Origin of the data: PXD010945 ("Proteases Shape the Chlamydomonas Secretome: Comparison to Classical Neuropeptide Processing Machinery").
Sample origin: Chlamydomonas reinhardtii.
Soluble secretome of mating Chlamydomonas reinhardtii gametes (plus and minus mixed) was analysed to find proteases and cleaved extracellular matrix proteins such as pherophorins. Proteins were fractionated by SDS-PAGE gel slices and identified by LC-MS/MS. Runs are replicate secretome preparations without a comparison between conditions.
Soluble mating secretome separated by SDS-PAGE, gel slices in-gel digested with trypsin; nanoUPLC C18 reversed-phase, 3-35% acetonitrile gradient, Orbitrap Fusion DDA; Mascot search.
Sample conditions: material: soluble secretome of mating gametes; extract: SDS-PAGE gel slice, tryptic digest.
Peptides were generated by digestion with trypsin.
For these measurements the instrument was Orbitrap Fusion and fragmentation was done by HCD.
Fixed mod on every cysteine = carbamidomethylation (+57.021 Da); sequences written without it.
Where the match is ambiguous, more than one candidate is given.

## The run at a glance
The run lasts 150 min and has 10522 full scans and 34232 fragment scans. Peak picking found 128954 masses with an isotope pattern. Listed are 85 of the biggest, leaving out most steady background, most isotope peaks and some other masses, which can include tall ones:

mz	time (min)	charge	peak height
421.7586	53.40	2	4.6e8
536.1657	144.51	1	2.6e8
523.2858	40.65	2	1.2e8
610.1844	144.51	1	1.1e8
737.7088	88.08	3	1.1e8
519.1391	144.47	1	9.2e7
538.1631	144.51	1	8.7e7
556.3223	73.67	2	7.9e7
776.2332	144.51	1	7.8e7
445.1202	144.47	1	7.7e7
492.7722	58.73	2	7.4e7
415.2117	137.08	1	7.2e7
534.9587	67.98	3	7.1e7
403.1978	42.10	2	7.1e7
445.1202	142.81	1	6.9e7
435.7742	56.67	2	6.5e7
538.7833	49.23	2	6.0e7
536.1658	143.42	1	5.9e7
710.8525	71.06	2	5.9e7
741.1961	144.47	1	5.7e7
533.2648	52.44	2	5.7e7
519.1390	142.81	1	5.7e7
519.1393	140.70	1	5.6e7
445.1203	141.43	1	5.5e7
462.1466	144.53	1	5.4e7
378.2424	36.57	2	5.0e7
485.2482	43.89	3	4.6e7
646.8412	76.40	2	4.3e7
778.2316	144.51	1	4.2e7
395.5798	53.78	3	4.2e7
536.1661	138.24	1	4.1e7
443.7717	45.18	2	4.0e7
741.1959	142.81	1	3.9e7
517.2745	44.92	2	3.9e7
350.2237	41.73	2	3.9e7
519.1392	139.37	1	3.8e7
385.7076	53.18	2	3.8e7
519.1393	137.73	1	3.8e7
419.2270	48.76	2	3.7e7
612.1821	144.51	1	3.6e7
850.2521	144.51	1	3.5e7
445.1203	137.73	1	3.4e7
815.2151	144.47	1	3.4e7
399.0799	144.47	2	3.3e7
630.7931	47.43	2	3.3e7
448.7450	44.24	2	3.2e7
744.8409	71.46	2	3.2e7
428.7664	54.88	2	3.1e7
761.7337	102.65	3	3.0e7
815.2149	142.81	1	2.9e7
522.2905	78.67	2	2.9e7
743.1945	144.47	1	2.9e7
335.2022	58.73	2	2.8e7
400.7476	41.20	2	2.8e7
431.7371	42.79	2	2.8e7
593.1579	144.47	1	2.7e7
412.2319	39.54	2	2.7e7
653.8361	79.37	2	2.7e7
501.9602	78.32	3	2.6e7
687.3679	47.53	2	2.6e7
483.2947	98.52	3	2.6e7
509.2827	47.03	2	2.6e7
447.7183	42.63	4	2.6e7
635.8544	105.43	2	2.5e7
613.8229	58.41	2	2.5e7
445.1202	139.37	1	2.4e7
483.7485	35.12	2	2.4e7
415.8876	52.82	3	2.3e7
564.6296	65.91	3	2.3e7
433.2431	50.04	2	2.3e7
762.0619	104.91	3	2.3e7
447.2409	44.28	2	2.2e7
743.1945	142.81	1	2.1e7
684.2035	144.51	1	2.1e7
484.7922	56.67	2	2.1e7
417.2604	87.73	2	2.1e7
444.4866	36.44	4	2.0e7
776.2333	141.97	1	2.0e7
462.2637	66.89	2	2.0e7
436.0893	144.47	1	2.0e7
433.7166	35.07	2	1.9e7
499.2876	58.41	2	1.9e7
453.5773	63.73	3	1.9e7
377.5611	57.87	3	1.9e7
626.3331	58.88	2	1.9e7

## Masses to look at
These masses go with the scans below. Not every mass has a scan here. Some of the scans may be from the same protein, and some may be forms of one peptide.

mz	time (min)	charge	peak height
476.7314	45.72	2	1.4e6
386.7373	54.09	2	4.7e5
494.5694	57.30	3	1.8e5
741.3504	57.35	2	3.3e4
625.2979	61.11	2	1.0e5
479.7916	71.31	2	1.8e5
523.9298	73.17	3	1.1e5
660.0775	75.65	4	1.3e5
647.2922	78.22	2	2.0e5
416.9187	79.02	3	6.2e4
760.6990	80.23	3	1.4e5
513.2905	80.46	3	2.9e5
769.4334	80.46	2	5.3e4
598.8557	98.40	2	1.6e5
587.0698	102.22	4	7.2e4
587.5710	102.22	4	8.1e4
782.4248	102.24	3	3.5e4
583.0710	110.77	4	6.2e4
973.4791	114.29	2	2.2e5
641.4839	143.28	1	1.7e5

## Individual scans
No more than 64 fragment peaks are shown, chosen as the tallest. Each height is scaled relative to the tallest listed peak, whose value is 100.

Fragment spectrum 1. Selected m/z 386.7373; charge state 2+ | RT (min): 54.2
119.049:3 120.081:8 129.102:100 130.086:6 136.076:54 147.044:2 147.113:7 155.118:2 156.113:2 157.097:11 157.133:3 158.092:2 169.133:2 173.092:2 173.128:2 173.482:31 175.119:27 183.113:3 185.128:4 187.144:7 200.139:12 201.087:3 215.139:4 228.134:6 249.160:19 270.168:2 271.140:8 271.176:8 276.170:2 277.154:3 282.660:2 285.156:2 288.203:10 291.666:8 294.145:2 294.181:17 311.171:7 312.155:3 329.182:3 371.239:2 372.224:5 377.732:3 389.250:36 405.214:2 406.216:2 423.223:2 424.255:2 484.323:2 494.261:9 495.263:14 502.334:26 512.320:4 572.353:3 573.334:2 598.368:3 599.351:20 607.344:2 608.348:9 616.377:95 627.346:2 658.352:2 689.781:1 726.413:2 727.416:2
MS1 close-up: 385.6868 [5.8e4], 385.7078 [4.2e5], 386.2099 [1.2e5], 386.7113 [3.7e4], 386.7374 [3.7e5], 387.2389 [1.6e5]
Best match: GVNLTIR
P(correct): 99%
Source protein: Uncharacterized protein (CHLRE_07g339700v5, A8ITJ3)
Fragment matches:
- 175.119: y1
- 288.203: y2
- 389.250: y3
- 502.334: y4
- 616.377: y5
- 157.097: b2
- 271.140: b3
- 158.092: y1-NH3
- 271.176: y2-NH3
- 371.239: y3-H2O
- 372.224: y3-NH3
- 484.323: y4-H2O
- 598.368: y5-H2O
- 599.351: y5-NH3
- 129.102: a2
- 377.732: p-H2O^2+
- 187.144: int. LT-CO
- 200.139: int. NL-CO
- 215.139: int. LT
- 228.134: int. NL
- 311.171: int. NLT-H2O
- 329.182: int. NLT

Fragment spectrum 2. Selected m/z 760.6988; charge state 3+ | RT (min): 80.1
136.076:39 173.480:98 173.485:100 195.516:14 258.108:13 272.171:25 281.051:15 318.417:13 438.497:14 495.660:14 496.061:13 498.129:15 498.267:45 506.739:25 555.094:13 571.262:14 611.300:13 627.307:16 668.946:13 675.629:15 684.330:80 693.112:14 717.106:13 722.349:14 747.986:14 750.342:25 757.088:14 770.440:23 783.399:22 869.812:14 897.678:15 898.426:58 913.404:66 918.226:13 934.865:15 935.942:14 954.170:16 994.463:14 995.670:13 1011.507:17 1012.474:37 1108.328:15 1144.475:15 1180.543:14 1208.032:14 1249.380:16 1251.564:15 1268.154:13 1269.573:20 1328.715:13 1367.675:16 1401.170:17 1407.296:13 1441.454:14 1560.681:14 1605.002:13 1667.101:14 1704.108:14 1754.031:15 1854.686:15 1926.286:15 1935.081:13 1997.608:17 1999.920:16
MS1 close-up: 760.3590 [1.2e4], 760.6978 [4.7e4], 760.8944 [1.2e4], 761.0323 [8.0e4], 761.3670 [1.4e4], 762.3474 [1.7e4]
Best match: HPEADSLYVEQIDVGEPEPR
P(correct): 99%
Source protein: tRNA-binding domain-containing protein (CHLRE_01g046652v5, A0A2K3E7P6)
Fragment matches:
- 272.171: y2
- 498.267: y4
- 627.307: y5
- 684.330: y6
- 783.399: y7
- 898.426: y8
- 1011.507: y9
- 1367.675: y12
- 750.342: b7
- 913.404: b8
- 1012.474: b9
- 506.739: b9^2+
- 571.262: b10^2+
- 1269.573: b11
- 994.463: b9-H2O
- 1251.564: b11-H2O
- 722.349: a7
- 136.076: immonium Y

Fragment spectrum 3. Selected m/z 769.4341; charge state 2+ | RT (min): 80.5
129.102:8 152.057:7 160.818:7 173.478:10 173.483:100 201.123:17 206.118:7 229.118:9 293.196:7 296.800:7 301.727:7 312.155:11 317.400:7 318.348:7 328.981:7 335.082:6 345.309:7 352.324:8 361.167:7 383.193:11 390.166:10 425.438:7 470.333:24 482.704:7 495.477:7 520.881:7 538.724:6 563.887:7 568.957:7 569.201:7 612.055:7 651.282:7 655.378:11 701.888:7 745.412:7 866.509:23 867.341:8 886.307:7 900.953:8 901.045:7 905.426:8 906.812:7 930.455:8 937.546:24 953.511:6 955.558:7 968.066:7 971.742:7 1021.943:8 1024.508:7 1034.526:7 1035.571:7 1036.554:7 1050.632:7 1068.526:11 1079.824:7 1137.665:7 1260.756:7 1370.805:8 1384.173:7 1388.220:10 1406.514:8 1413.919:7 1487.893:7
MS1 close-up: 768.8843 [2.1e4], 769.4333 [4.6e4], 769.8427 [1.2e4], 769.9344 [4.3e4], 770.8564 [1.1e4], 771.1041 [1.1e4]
Best match: DLTASIAGTHTPILK
P(correct): 90%
Source protein: Uncharacterized protein (CHLRE_07g339700v5, A8ITJ3)
Fragment matches:
- 470.333: y4
- 866.509: y8
- 937.546: y9
- 1050.632: y10
- 1137.665: y11
- 655.378: y13^2+
- 229.118: b2
- 1068.526: b11
- 129.102: y1-H2O
- 312.155: b3-H2O
- 383.193: b4-H2O
- 201.123: a2

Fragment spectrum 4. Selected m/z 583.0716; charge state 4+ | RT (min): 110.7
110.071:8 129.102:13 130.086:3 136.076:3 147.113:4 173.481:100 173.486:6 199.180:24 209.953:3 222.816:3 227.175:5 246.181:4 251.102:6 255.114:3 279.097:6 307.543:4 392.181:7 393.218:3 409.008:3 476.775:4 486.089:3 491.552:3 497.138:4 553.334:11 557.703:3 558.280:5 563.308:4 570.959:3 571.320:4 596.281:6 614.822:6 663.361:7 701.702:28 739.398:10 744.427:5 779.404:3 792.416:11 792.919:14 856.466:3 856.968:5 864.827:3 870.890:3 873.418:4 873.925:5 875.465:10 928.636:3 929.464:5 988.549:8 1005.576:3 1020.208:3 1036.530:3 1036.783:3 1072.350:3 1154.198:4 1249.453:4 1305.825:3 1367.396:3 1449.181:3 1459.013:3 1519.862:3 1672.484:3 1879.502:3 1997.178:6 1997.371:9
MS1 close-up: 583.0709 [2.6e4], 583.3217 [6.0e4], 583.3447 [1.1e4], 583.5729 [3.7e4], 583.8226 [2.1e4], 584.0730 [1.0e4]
Best match: LLDYIKPDFVHIMQAGEIVK
P(correct): 99%
Source protein: Uncharacterized protein (CHLRE_07g339700v5, A8ITJ3)
Fragment matches:
- 147.113: y1
- 246.181: y2
- 744.427: y7
- 875.465: y8
- 988.549: y9
- 563.308: y10^2+
- 792.416: y14^2+
- 856.466: y15^2+
- 663.361: y17^3+
- 701.702: y18^3+
- 739.398: y19^3+
- 227.175: b2
- 129.102: y1-H2O
- 130.086: y1-NH3
- 199.180: a2
- 392.181: int. LDY
- 596.281: int. PDFVH
- 110.071: immonium H
- 136.076: immonium Y
- 792.919: y14^2+ 13C
- 856.968: y15^2+ 13C

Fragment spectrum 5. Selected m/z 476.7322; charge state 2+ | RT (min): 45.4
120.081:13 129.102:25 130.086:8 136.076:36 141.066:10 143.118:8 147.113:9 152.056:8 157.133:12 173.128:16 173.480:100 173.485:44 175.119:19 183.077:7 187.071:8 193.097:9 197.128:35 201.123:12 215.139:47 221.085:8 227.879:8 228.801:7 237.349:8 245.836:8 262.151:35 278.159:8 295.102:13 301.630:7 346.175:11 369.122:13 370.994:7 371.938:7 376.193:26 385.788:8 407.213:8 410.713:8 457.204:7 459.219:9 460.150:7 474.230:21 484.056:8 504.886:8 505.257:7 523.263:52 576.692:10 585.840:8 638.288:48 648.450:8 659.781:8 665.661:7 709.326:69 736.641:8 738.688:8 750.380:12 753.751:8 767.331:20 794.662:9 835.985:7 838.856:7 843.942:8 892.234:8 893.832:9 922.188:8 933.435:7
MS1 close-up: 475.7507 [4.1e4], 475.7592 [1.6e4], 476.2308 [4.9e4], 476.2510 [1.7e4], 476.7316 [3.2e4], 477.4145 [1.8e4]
Best match: none found

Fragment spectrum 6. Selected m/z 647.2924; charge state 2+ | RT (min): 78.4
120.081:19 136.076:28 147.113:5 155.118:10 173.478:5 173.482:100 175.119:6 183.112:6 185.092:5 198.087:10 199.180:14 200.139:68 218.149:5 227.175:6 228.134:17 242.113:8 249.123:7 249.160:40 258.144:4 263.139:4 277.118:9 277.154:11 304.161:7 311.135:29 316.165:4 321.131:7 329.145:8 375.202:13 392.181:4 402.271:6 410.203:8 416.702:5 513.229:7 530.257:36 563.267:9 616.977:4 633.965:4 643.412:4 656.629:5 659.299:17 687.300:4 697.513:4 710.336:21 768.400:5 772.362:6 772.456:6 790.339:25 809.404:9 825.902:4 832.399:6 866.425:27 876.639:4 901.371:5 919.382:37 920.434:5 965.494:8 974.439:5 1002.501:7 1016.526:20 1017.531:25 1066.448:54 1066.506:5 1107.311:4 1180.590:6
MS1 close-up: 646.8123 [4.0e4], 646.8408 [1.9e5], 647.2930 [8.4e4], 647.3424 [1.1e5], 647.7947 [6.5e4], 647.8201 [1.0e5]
Best match: NLFEMEPEER
P(correct): 99%
Source protein: Uncharacterized protein (CHLRE_07g339700v5, A8ITJ3)
Fragment matches:
- 175.119: y1
- 304.161: y2
- 530.257: y4
- 659.299: y5
- 790.339: y6
- 919.382: y7
- 1066.448: y8
- 228.134: b2
- 375.202: b3
- 513.229: y4-NH3
- 901.371: y7-H2O
- 200.139: a2
- 120.081: immonium F
Apparently also in the isolation window: LYDEELQAIAK (2+, m/z 646.84): y1 147.113, y2 218.149, b2 277.154, b3 392.181, y4 402.271, y6 643.412, y7 772.456, y9 1016.526

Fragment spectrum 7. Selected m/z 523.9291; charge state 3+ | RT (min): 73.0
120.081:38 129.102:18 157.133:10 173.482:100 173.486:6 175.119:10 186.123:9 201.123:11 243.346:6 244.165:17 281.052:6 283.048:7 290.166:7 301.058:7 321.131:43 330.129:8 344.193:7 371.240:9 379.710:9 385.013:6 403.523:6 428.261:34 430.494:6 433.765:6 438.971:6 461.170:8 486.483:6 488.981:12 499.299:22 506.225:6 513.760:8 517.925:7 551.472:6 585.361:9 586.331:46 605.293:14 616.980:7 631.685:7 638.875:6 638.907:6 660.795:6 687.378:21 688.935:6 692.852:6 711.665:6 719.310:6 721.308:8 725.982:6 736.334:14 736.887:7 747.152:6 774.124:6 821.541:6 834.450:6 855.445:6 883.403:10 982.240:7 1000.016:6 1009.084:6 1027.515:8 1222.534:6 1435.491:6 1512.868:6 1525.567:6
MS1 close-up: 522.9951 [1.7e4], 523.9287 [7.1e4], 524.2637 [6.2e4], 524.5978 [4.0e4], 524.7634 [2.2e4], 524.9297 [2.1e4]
Best match: FKDDVMFTSAGPVR
P(correct): 99%
Source protein: tRNA-binding domain-containing protein (CHLRE_01g046652v5, A0A2K3E7P6)
Fragment matches:
- 175.119: y1
- 371.240: y3
- 186.123: y3^2+
- 428.261: y4
- 499.299: y5
- 586.331: y6
- 687.378: y7
- 344.193: y7^2+
- 834.450: y8
- 506.225: b4
- 605.293: b5
- 736.334: b6
- 883.403: b7
- 719.310: b6-NH3
- 517.925: p-H2O^3+
- 330.129: int. DDV
- 461.170: int. DDVM
- 120.081: immonium F

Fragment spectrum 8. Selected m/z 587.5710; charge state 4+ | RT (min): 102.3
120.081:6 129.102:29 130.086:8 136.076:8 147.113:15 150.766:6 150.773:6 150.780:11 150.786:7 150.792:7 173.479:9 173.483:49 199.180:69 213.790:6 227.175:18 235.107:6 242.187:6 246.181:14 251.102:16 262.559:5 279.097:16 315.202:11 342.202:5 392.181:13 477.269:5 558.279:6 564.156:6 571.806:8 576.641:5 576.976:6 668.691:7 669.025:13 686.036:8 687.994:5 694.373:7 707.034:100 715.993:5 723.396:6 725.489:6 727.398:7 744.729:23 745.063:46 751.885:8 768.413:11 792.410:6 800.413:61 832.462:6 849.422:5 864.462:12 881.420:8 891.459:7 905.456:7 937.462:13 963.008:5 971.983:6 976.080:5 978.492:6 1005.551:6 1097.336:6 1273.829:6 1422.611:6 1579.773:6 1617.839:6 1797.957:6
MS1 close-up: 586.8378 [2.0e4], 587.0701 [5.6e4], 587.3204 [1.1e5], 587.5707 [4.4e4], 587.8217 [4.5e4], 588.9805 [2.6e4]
Best match: LLDYIKPDFVHIM[Oxidation]QAGEIVK picked at isotope +2
P(correct): 99%
Source protein: Uncharacterized protein (CHLRE_07g339700v5, A8ITJ3)
Fragment matches:
- 147.113: y1
- 246.181: y2
- 891.459: y8
- 694.373: y12^2+
- 751.885: y13^2+
- 800.413: y14^2+
- 864.462: y15^2+
- 576.641: y15^3+
- 668.691: y17^3+
- 707.034: y18^3+
- 744.729: y19^3+
- 227.175: b2
- 342.202: b3
- 129.102: y1-H2O
- 130.086: y1-NH3
- 727.398: y7-NH3
- 768.413: y14-CH4SO^2+
- 832.462: y15-CH4SO^2+
- 792.410: b13-H2O^2+
- 199.180: a2
- 242.187: int. IK
- 251.102: int. DY-CO
- 279.097: int. DY
- 392.181: int. LDY
- 120.081: immonium F
- 136.076: immonium Y
- 576.976: y15^3+ 13C
- 669.025: y17^3+ 13C
- 745.063: y19^3+ 13C

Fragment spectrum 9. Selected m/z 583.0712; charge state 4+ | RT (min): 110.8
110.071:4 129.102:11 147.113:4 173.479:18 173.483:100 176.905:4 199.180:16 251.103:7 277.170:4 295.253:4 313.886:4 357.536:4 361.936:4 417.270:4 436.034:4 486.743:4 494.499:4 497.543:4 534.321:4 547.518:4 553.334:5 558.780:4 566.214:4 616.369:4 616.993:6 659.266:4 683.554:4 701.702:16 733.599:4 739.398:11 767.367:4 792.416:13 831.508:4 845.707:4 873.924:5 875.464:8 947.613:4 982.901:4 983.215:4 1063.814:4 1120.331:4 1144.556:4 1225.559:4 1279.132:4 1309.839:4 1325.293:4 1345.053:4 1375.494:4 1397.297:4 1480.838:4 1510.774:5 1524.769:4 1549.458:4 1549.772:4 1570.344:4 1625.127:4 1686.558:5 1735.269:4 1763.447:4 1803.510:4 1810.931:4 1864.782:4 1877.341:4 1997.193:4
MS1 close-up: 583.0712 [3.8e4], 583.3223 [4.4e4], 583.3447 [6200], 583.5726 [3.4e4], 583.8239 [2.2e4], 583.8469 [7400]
The same precursor as scan 4 and at about the same time. The peaks in common include scan 4's y1, y8, y14^2+, y18^3+ and y19^3+.
Best match: LLDYIKPDFVHIMQAGEIVK
P(correct): 90%
Source protein: Uncharacterized protein (CHLRE_07g339700v5, A8ITJ3)
Fragment matches:
- 147.113: y1
- 616.369: y6
- 875.464: y8
- 792.416: y14^2+
- 701.702: y18^3+
- 739.398: y19^3+
- 129.102: y1-H2O
- 199.180: a2
- 110.071: immonium H

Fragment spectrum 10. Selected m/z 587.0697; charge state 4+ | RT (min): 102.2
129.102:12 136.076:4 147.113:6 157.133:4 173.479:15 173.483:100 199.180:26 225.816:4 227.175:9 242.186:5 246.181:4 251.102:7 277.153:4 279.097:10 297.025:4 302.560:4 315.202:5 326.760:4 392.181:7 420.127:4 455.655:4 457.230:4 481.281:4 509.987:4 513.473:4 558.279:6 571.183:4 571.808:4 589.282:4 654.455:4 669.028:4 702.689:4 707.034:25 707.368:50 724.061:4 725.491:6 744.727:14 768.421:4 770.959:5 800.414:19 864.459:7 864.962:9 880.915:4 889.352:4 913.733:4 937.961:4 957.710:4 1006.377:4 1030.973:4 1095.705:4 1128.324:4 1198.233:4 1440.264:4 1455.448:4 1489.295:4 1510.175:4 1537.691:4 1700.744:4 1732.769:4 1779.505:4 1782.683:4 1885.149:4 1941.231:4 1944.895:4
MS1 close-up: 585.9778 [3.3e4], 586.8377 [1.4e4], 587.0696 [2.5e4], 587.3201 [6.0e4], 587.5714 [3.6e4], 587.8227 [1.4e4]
Relative to scan 4, the neutral mass is about 15.99 Da heavier. Recurring here: scan 4's b2, y1 and y2. Moved by the same mass, divided by the ion's charge: scan 4's y14^2+ to 800.414, y15^2+ to 864.459, y18^3+ to 707.034, y19^3+ to 744.727.
Best match: LLDYIKPDFVHIM[Oxidation]QAGEIVK
P(correct): 90%
Source protein: Uncharacterized protein (CHLRE_07g339700v5, A8ITJ3)
Fragment matches:
- 147.113: y1
- 246.181: y2
- 800.414: y14^2+
- 864.459: y15^2+
- 707.034: y18^3+
- 744.727: y19^3+
- 227.175: b2
- 129.102: y1-H2O
- 199.180: a2
- 392.181: int. LDY
- 136.076: immonium Y
- 707.368: y18^3+ 13C
- 864.962: y15^2+ 13C

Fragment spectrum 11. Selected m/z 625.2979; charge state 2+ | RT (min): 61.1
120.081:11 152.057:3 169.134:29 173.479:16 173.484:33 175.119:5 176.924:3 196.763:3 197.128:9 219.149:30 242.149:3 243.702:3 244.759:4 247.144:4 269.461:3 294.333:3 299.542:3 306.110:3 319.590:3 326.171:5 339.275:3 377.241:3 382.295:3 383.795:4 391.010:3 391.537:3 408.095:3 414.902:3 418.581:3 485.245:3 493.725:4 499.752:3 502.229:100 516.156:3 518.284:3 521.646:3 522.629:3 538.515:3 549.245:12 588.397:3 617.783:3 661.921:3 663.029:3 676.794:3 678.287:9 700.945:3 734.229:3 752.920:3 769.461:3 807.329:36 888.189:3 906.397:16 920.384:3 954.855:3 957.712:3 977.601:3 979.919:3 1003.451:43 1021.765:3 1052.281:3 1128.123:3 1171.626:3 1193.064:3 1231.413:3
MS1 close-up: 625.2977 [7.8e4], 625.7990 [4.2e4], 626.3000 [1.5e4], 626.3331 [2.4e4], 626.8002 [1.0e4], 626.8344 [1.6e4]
Best match: FVPVEEMQDR
P(correct): 99%
Source protein: tRNA-binding domain-containing protein (CHLRE_01g046652v5, A0A2K3E7P6)
Fragment matches:
- 175.119: y1
- 549.245: y4
- 678.287: y5
- 807.329: y6
- 906.397: y7
- 1003.451: y8
- 502.229: y8^2+
- 247.144: b2
- 219.149: a2
- 169.134: int. VP-CO
- 197.128: int. VP
- 326.171: int. PVE
- 120.081: immonium F

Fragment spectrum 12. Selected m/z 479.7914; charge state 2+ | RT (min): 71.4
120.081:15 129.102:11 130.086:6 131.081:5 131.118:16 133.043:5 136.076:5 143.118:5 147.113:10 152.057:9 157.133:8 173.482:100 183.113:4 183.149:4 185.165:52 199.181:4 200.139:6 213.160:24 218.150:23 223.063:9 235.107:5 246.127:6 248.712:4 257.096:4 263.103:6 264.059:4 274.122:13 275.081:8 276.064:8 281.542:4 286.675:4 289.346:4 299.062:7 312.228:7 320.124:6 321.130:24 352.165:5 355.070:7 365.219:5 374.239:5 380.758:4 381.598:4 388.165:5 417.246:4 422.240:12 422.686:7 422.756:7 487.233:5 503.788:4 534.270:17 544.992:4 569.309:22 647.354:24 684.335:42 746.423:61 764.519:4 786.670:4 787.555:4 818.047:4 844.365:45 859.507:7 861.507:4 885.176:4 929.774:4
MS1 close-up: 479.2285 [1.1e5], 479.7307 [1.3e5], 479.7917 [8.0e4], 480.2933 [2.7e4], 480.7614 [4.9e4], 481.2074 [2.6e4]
Best match: VIVLCNLK
P(correct): 99%
Source protein: tRNA-binding domain-containing protein (CHLRE_01g046652v5, A0A2K3E7P6)
Fragment matches:
- 147.113: y1
- 374.239: y3
- 534.270: y4
- 647.354: y5
- 746.423: y6
- 859.507: y7
- 213.160: b2
- 312.228: b3
- 129.102: y1-H2O
- 130.086: y1-NH3
- 185.165: a2
- 388.165: int. LCN
- 487.233: int. VLCN
- 133.043: immonium C(cam)
Apparently also in the isolation window: LCDFGFAK (2+, m/z 479.23): y2 218.150, b2 274.122, y3 365.219, y4 422.240, y5 569.309, y6 684.335, y7 844.365

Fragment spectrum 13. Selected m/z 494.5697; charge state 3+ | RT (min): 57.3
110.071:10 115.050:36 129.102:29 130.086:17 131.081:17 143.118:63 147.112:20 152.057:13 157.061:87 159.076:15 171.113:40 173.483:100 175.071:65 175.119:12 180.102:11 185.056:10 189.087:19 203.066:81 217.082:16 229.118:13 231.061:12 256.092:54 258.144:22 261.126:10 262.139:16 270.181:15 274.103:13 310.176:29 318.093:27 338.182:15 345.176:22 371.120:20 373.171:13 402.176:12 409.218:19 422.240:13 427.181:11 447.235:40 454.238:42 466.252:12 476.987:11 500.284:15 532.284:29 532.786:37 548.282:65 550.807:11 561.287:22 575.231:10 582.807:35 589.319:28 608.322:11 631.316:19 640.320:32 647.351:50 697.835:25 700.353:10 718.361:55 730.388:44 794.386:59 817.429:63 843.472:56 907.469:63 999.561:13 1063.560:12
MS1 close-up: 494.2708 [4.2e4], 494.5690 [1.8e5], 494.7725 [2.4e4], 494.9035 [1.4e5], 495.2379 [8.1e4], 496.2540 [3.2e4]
Best match: SDDTGVLM[Oxidation]VTHYK
P(correct): 99%
Source protein: Uncharacterized protein (CHLRE_07g339700v5, A8ITJ3)
Fragment matches:
- 147.112: y1
- 310.176: y2
- 447.235: y3
- 548.282: y4
- 647.351: y5
- 794.386: y6
- 907.469: y7
- 454.238: y7^2+
- 1063.560: y9
- 532.284: y9^2+
- 582.807: y10^2+
- 640.320: y11^2+
- 697.835: y12^2+
- 203.066: b2
- 318.093: b3
- 575.231: b6
- 129.102: y1-H2O
- 130.086: y1-NH3
- 730.388: y6-CH4SO
- 843.472: y7-CH4SO
- 422.240: y7-CH4SO^2+
- 999.561: y9-CH4SO
- 500.284: y9-CH4SO^2+
- 550.807: y10-CH4SO^2+
- 608.322: y11-CH4SO^2+
- 631.316: y11-H2O^2+
- 185.056: b2-H2O
- 175.071: a2
- 256.092: int. DTG-H2O
- 258.144: int. TGV
- 270.181: int. GVL
- 274.103: int. DTG
- 338.182: int. VTH
- 373.171: int. DTGV
- 402.176: int. THY
- 110.071: immonium H
- 532.786: y9^2+ 13C

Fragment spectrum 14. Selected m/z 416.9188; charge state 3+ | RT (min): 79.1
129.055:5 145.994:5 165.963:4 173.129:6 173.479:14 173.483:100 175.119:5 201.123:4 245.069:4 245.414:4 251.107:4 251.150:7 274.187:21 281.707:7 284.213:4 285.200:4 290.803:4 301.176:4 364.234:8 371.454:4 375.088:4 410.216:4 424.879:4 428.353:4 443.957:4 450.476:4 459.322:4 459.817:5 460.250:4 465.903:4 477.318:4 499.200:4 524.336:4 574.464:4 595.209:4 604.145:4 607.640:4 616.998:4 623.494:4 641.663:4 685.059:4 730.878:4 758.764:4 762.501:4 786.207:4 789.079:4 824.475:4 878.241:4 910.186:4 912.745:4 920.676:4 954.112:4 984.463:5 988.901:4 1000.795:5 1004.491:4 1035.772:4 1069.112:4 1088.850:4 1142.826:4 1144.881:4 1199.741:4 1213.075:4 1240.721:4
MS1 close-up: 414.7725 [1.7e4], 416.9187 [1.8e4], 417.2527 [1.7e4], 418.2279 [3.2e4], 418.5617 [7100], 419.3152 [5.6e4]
Best match: LLHLLQAADVR
P(correct): 90%
Source protein: RWD domain-containing protein (CHLRE_03g206000v5, A0A2K3DZ13)
Fragment matches:
- 175.119: y1
- 274.187: y2
- 460.250: y4
- 364.234: b3
- 477.318: b4

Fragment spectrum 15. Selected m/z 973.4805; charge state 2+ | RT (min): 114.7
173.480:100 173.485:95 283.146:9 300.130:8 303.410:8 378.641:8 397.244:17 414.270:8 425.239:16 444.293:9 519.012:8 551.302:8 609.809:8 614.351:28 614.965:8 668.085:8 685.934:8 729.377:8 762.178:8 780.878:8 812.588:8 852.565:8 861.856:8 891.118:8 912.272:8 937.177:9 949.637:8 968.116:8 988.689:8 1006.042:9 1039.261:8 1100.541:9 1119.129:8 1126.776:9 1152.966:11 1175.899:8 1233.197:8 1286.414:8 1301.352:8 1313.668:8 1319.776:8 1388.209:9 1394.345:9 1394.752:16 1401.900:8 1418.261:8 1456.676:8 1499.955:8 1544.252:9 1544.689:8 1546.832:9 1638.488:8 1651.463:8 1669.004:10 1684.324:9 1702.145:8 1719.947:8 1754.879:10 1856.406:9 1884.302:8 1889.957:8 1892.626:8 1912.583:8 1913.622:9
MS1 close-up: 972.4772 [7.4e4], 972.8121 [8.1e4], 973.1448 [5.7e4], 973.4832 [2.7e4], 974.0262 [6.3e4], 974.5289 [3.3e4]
Best match: none found

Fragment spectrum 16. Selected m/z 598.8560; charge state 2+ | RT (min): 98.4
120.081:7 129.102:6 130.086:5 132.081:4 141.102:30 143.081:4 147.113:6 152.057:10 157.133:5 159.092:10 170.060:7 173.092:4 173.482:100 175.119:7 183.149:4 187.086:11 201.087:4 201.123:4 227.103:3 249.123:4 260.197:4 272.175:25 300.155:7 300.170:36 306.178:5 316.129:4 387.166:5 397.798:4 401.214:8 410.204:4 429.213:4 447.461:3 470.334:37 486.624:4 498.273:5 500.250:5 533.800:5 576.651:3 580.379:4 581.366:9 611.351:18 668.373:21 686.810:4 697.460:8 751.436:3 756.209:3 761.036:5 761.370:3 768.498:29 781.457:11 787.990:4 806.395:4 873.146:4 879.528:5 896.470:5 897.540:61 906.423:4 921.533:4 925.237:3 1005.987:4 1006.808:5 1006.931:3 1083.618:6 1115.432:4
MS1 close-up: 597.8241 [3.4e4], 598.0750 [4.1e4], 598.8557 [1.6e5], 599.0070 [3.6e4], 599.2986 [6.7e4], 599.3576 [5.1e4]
Best match: LWEAVQPLLK
P(correct): 99%
Source protein: tRNA-binding domain-containing protein (CHLRE_01g046652v5, A0A2K3E7P6)
Fragment matches:
- 147.113: y1
- 260.197: y2
- 470.334: y4
- 697.460: y6
- 768.498: y7
- 897.540: y8
- 1083.618: y9
- 300.170: b2
- 429.213: b3
- 500.250: b4
- 129.102: y1-H2O
- 130.086: y1-NH3
- 581.366: y5-NH3
- 879.528: y8-H2O
- 533.800: y9-NH3^2+
- 272.175: a2
- 401.214: a3
- 173.092: int. EA-CO
- 201.087: int. EA
- 300.155: int. EAV
- 316.129: int. WE
- 387.166: int. WEA
- 159.092: immonium W

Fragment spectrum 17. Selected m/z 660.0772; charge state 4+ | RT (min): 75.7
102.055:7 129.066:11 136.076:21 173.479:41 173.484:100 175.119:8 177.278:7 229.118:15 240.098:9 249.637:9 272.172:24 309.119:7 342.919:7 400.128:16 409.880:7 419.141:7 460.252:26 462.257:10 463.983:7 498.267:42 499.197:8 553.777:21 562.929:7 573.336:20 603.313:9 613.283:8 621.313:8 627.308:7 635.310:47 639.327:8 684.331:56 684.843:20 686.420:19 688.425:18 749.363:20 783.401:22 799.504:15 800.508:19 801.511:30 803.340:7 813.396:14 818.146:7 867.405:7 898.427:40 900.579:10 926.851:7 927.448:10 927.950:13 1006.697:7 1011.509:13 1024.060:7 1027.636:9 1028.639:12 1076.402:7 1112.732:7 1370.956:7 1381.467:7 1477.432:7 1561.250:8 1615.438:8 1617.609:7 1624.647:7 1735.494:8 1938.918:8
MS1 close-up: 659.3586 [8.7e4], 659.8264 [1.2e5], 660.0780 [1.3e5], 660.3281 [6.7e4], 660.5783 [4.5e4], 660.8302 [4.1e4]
Best match: VEKHPEADSLYVEQIDVGEPEPR picked at isotope +1
P(correct): 99%
Source protein: tRNA-binding domain-containing protein (CHLRE_01g046652v5, A0A2K3E7P6)
Fragment matches:
- 175.119: y1
- 272.172: y2
- 498.267: y4
- 249.637: y4^2+
- 627.308: y5
- 684.331: y6
- 783.401: y7
- 898.427: y8
- 1011.509: y9
- 229.118: b2
- 553.777: b10^2+
- 635.310: b11^2+
- 684.843: b12^2+
- 749.363: b13^2+
- 813.396: b14^2+
- 927.448: b16^2+
- 613.283: int. PEADSL
- 102.055: immonium E
- 136.076: immonium Y
- 927.950: b16^2+ 13C

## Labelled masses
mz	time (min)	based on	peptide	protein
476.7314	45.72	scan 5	unknown	-
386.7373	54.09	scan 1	GVNLTIR	Uncharacterized protein (A8ITJ3)
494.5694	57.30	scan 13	SDDTGVLM[Oxidation]VTHYK	Uncharacterized protein (A8ITJ3)
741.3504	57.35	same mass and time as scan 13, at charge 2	SDDTGVLM[Oxidation]VTHYK	Uncharacterized protein (A8ITJ3)
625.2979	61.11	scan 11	FVPVEEMQDR	tRNA-binding domain-containing protein (A0A2K3E7P6)
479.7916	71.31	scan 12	VIVLCNLK	tRNA-binding domain-containing protein (A0A2K3E7P6)
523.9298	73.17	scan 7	FKDDVMFTSAGPVR	tRNA-binding domain-containing protein (A0A2K3E7P6)
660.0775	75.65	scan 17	VEKHPEADSLYVEQIDVGEPEPR picked at isotope +1	tRNA-binding domain-containing protein (A0A2K3E7P6)
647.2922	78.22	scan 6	NLFEMEPEER	Uncharacterized protein (A8ITJ3)
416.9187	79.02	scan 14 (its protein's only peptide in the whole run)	LLHLLQAADVR	RWD domain-containing protein (A0A2K3DZ13) (rests on one peptide)
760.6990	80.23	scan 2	HPEADSLYVEQIDVGEPEPR	tRNA-binding domain-containing protein (A0A2K3E7P6)
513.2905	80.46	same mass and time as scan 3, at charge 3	DLTASIAGTHTPILK	Uncharacterized protein (A8ITJ3)
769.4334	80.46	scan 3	DLTASIAGTHTPILK	Uncharacterized protein (A8ITJ3)
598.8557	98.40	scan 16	LWEAVQPLLK	tRNA-binding domain-containing protein (A0A2K3E7P6)
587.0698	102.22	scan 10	LLDYIKPDFVHIM[Oxidation]QAGEIVK	Uncharacterized protein (A8ITJ3)
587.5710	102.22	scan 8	LLDYIKPDFVHIM[Oxidation]QAGEIVK picked at isotope +2	Uncharacterized protein (A8ITJ3)
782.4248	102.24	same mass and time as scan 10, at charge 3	LLDYIKPDFVHIM[Oxidation]QAGEIVK	Uncharacterized protein (A8ITJ3)
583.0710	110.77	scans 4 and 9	LLDYIKPDFVHIMQAGEIVK	Uncharacterized protein (A8ITJ3)
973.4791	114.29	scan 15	unknown	-
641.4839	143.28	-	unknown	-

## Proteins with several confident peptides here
- Scans 1, 3, 4, 6, 8, 9, 10 and 13: 5 peptides of Uncharacterized protein (CHLRE_07g339700v5, A8ITJ3). These scans cover residues 44-65, 106-115, 233-245 and 247-266 of its 284 residues.
- Scans 2, 7, 11, 12, 16 and 17: 6 peptides of tRNA-binding domain-containing protein (CHLRE_01g046652v5, A0A2K3E7P6). These scans cover residues 98-120, 129-138, 140-147, 209-218 and 227-240 of its 250 residues.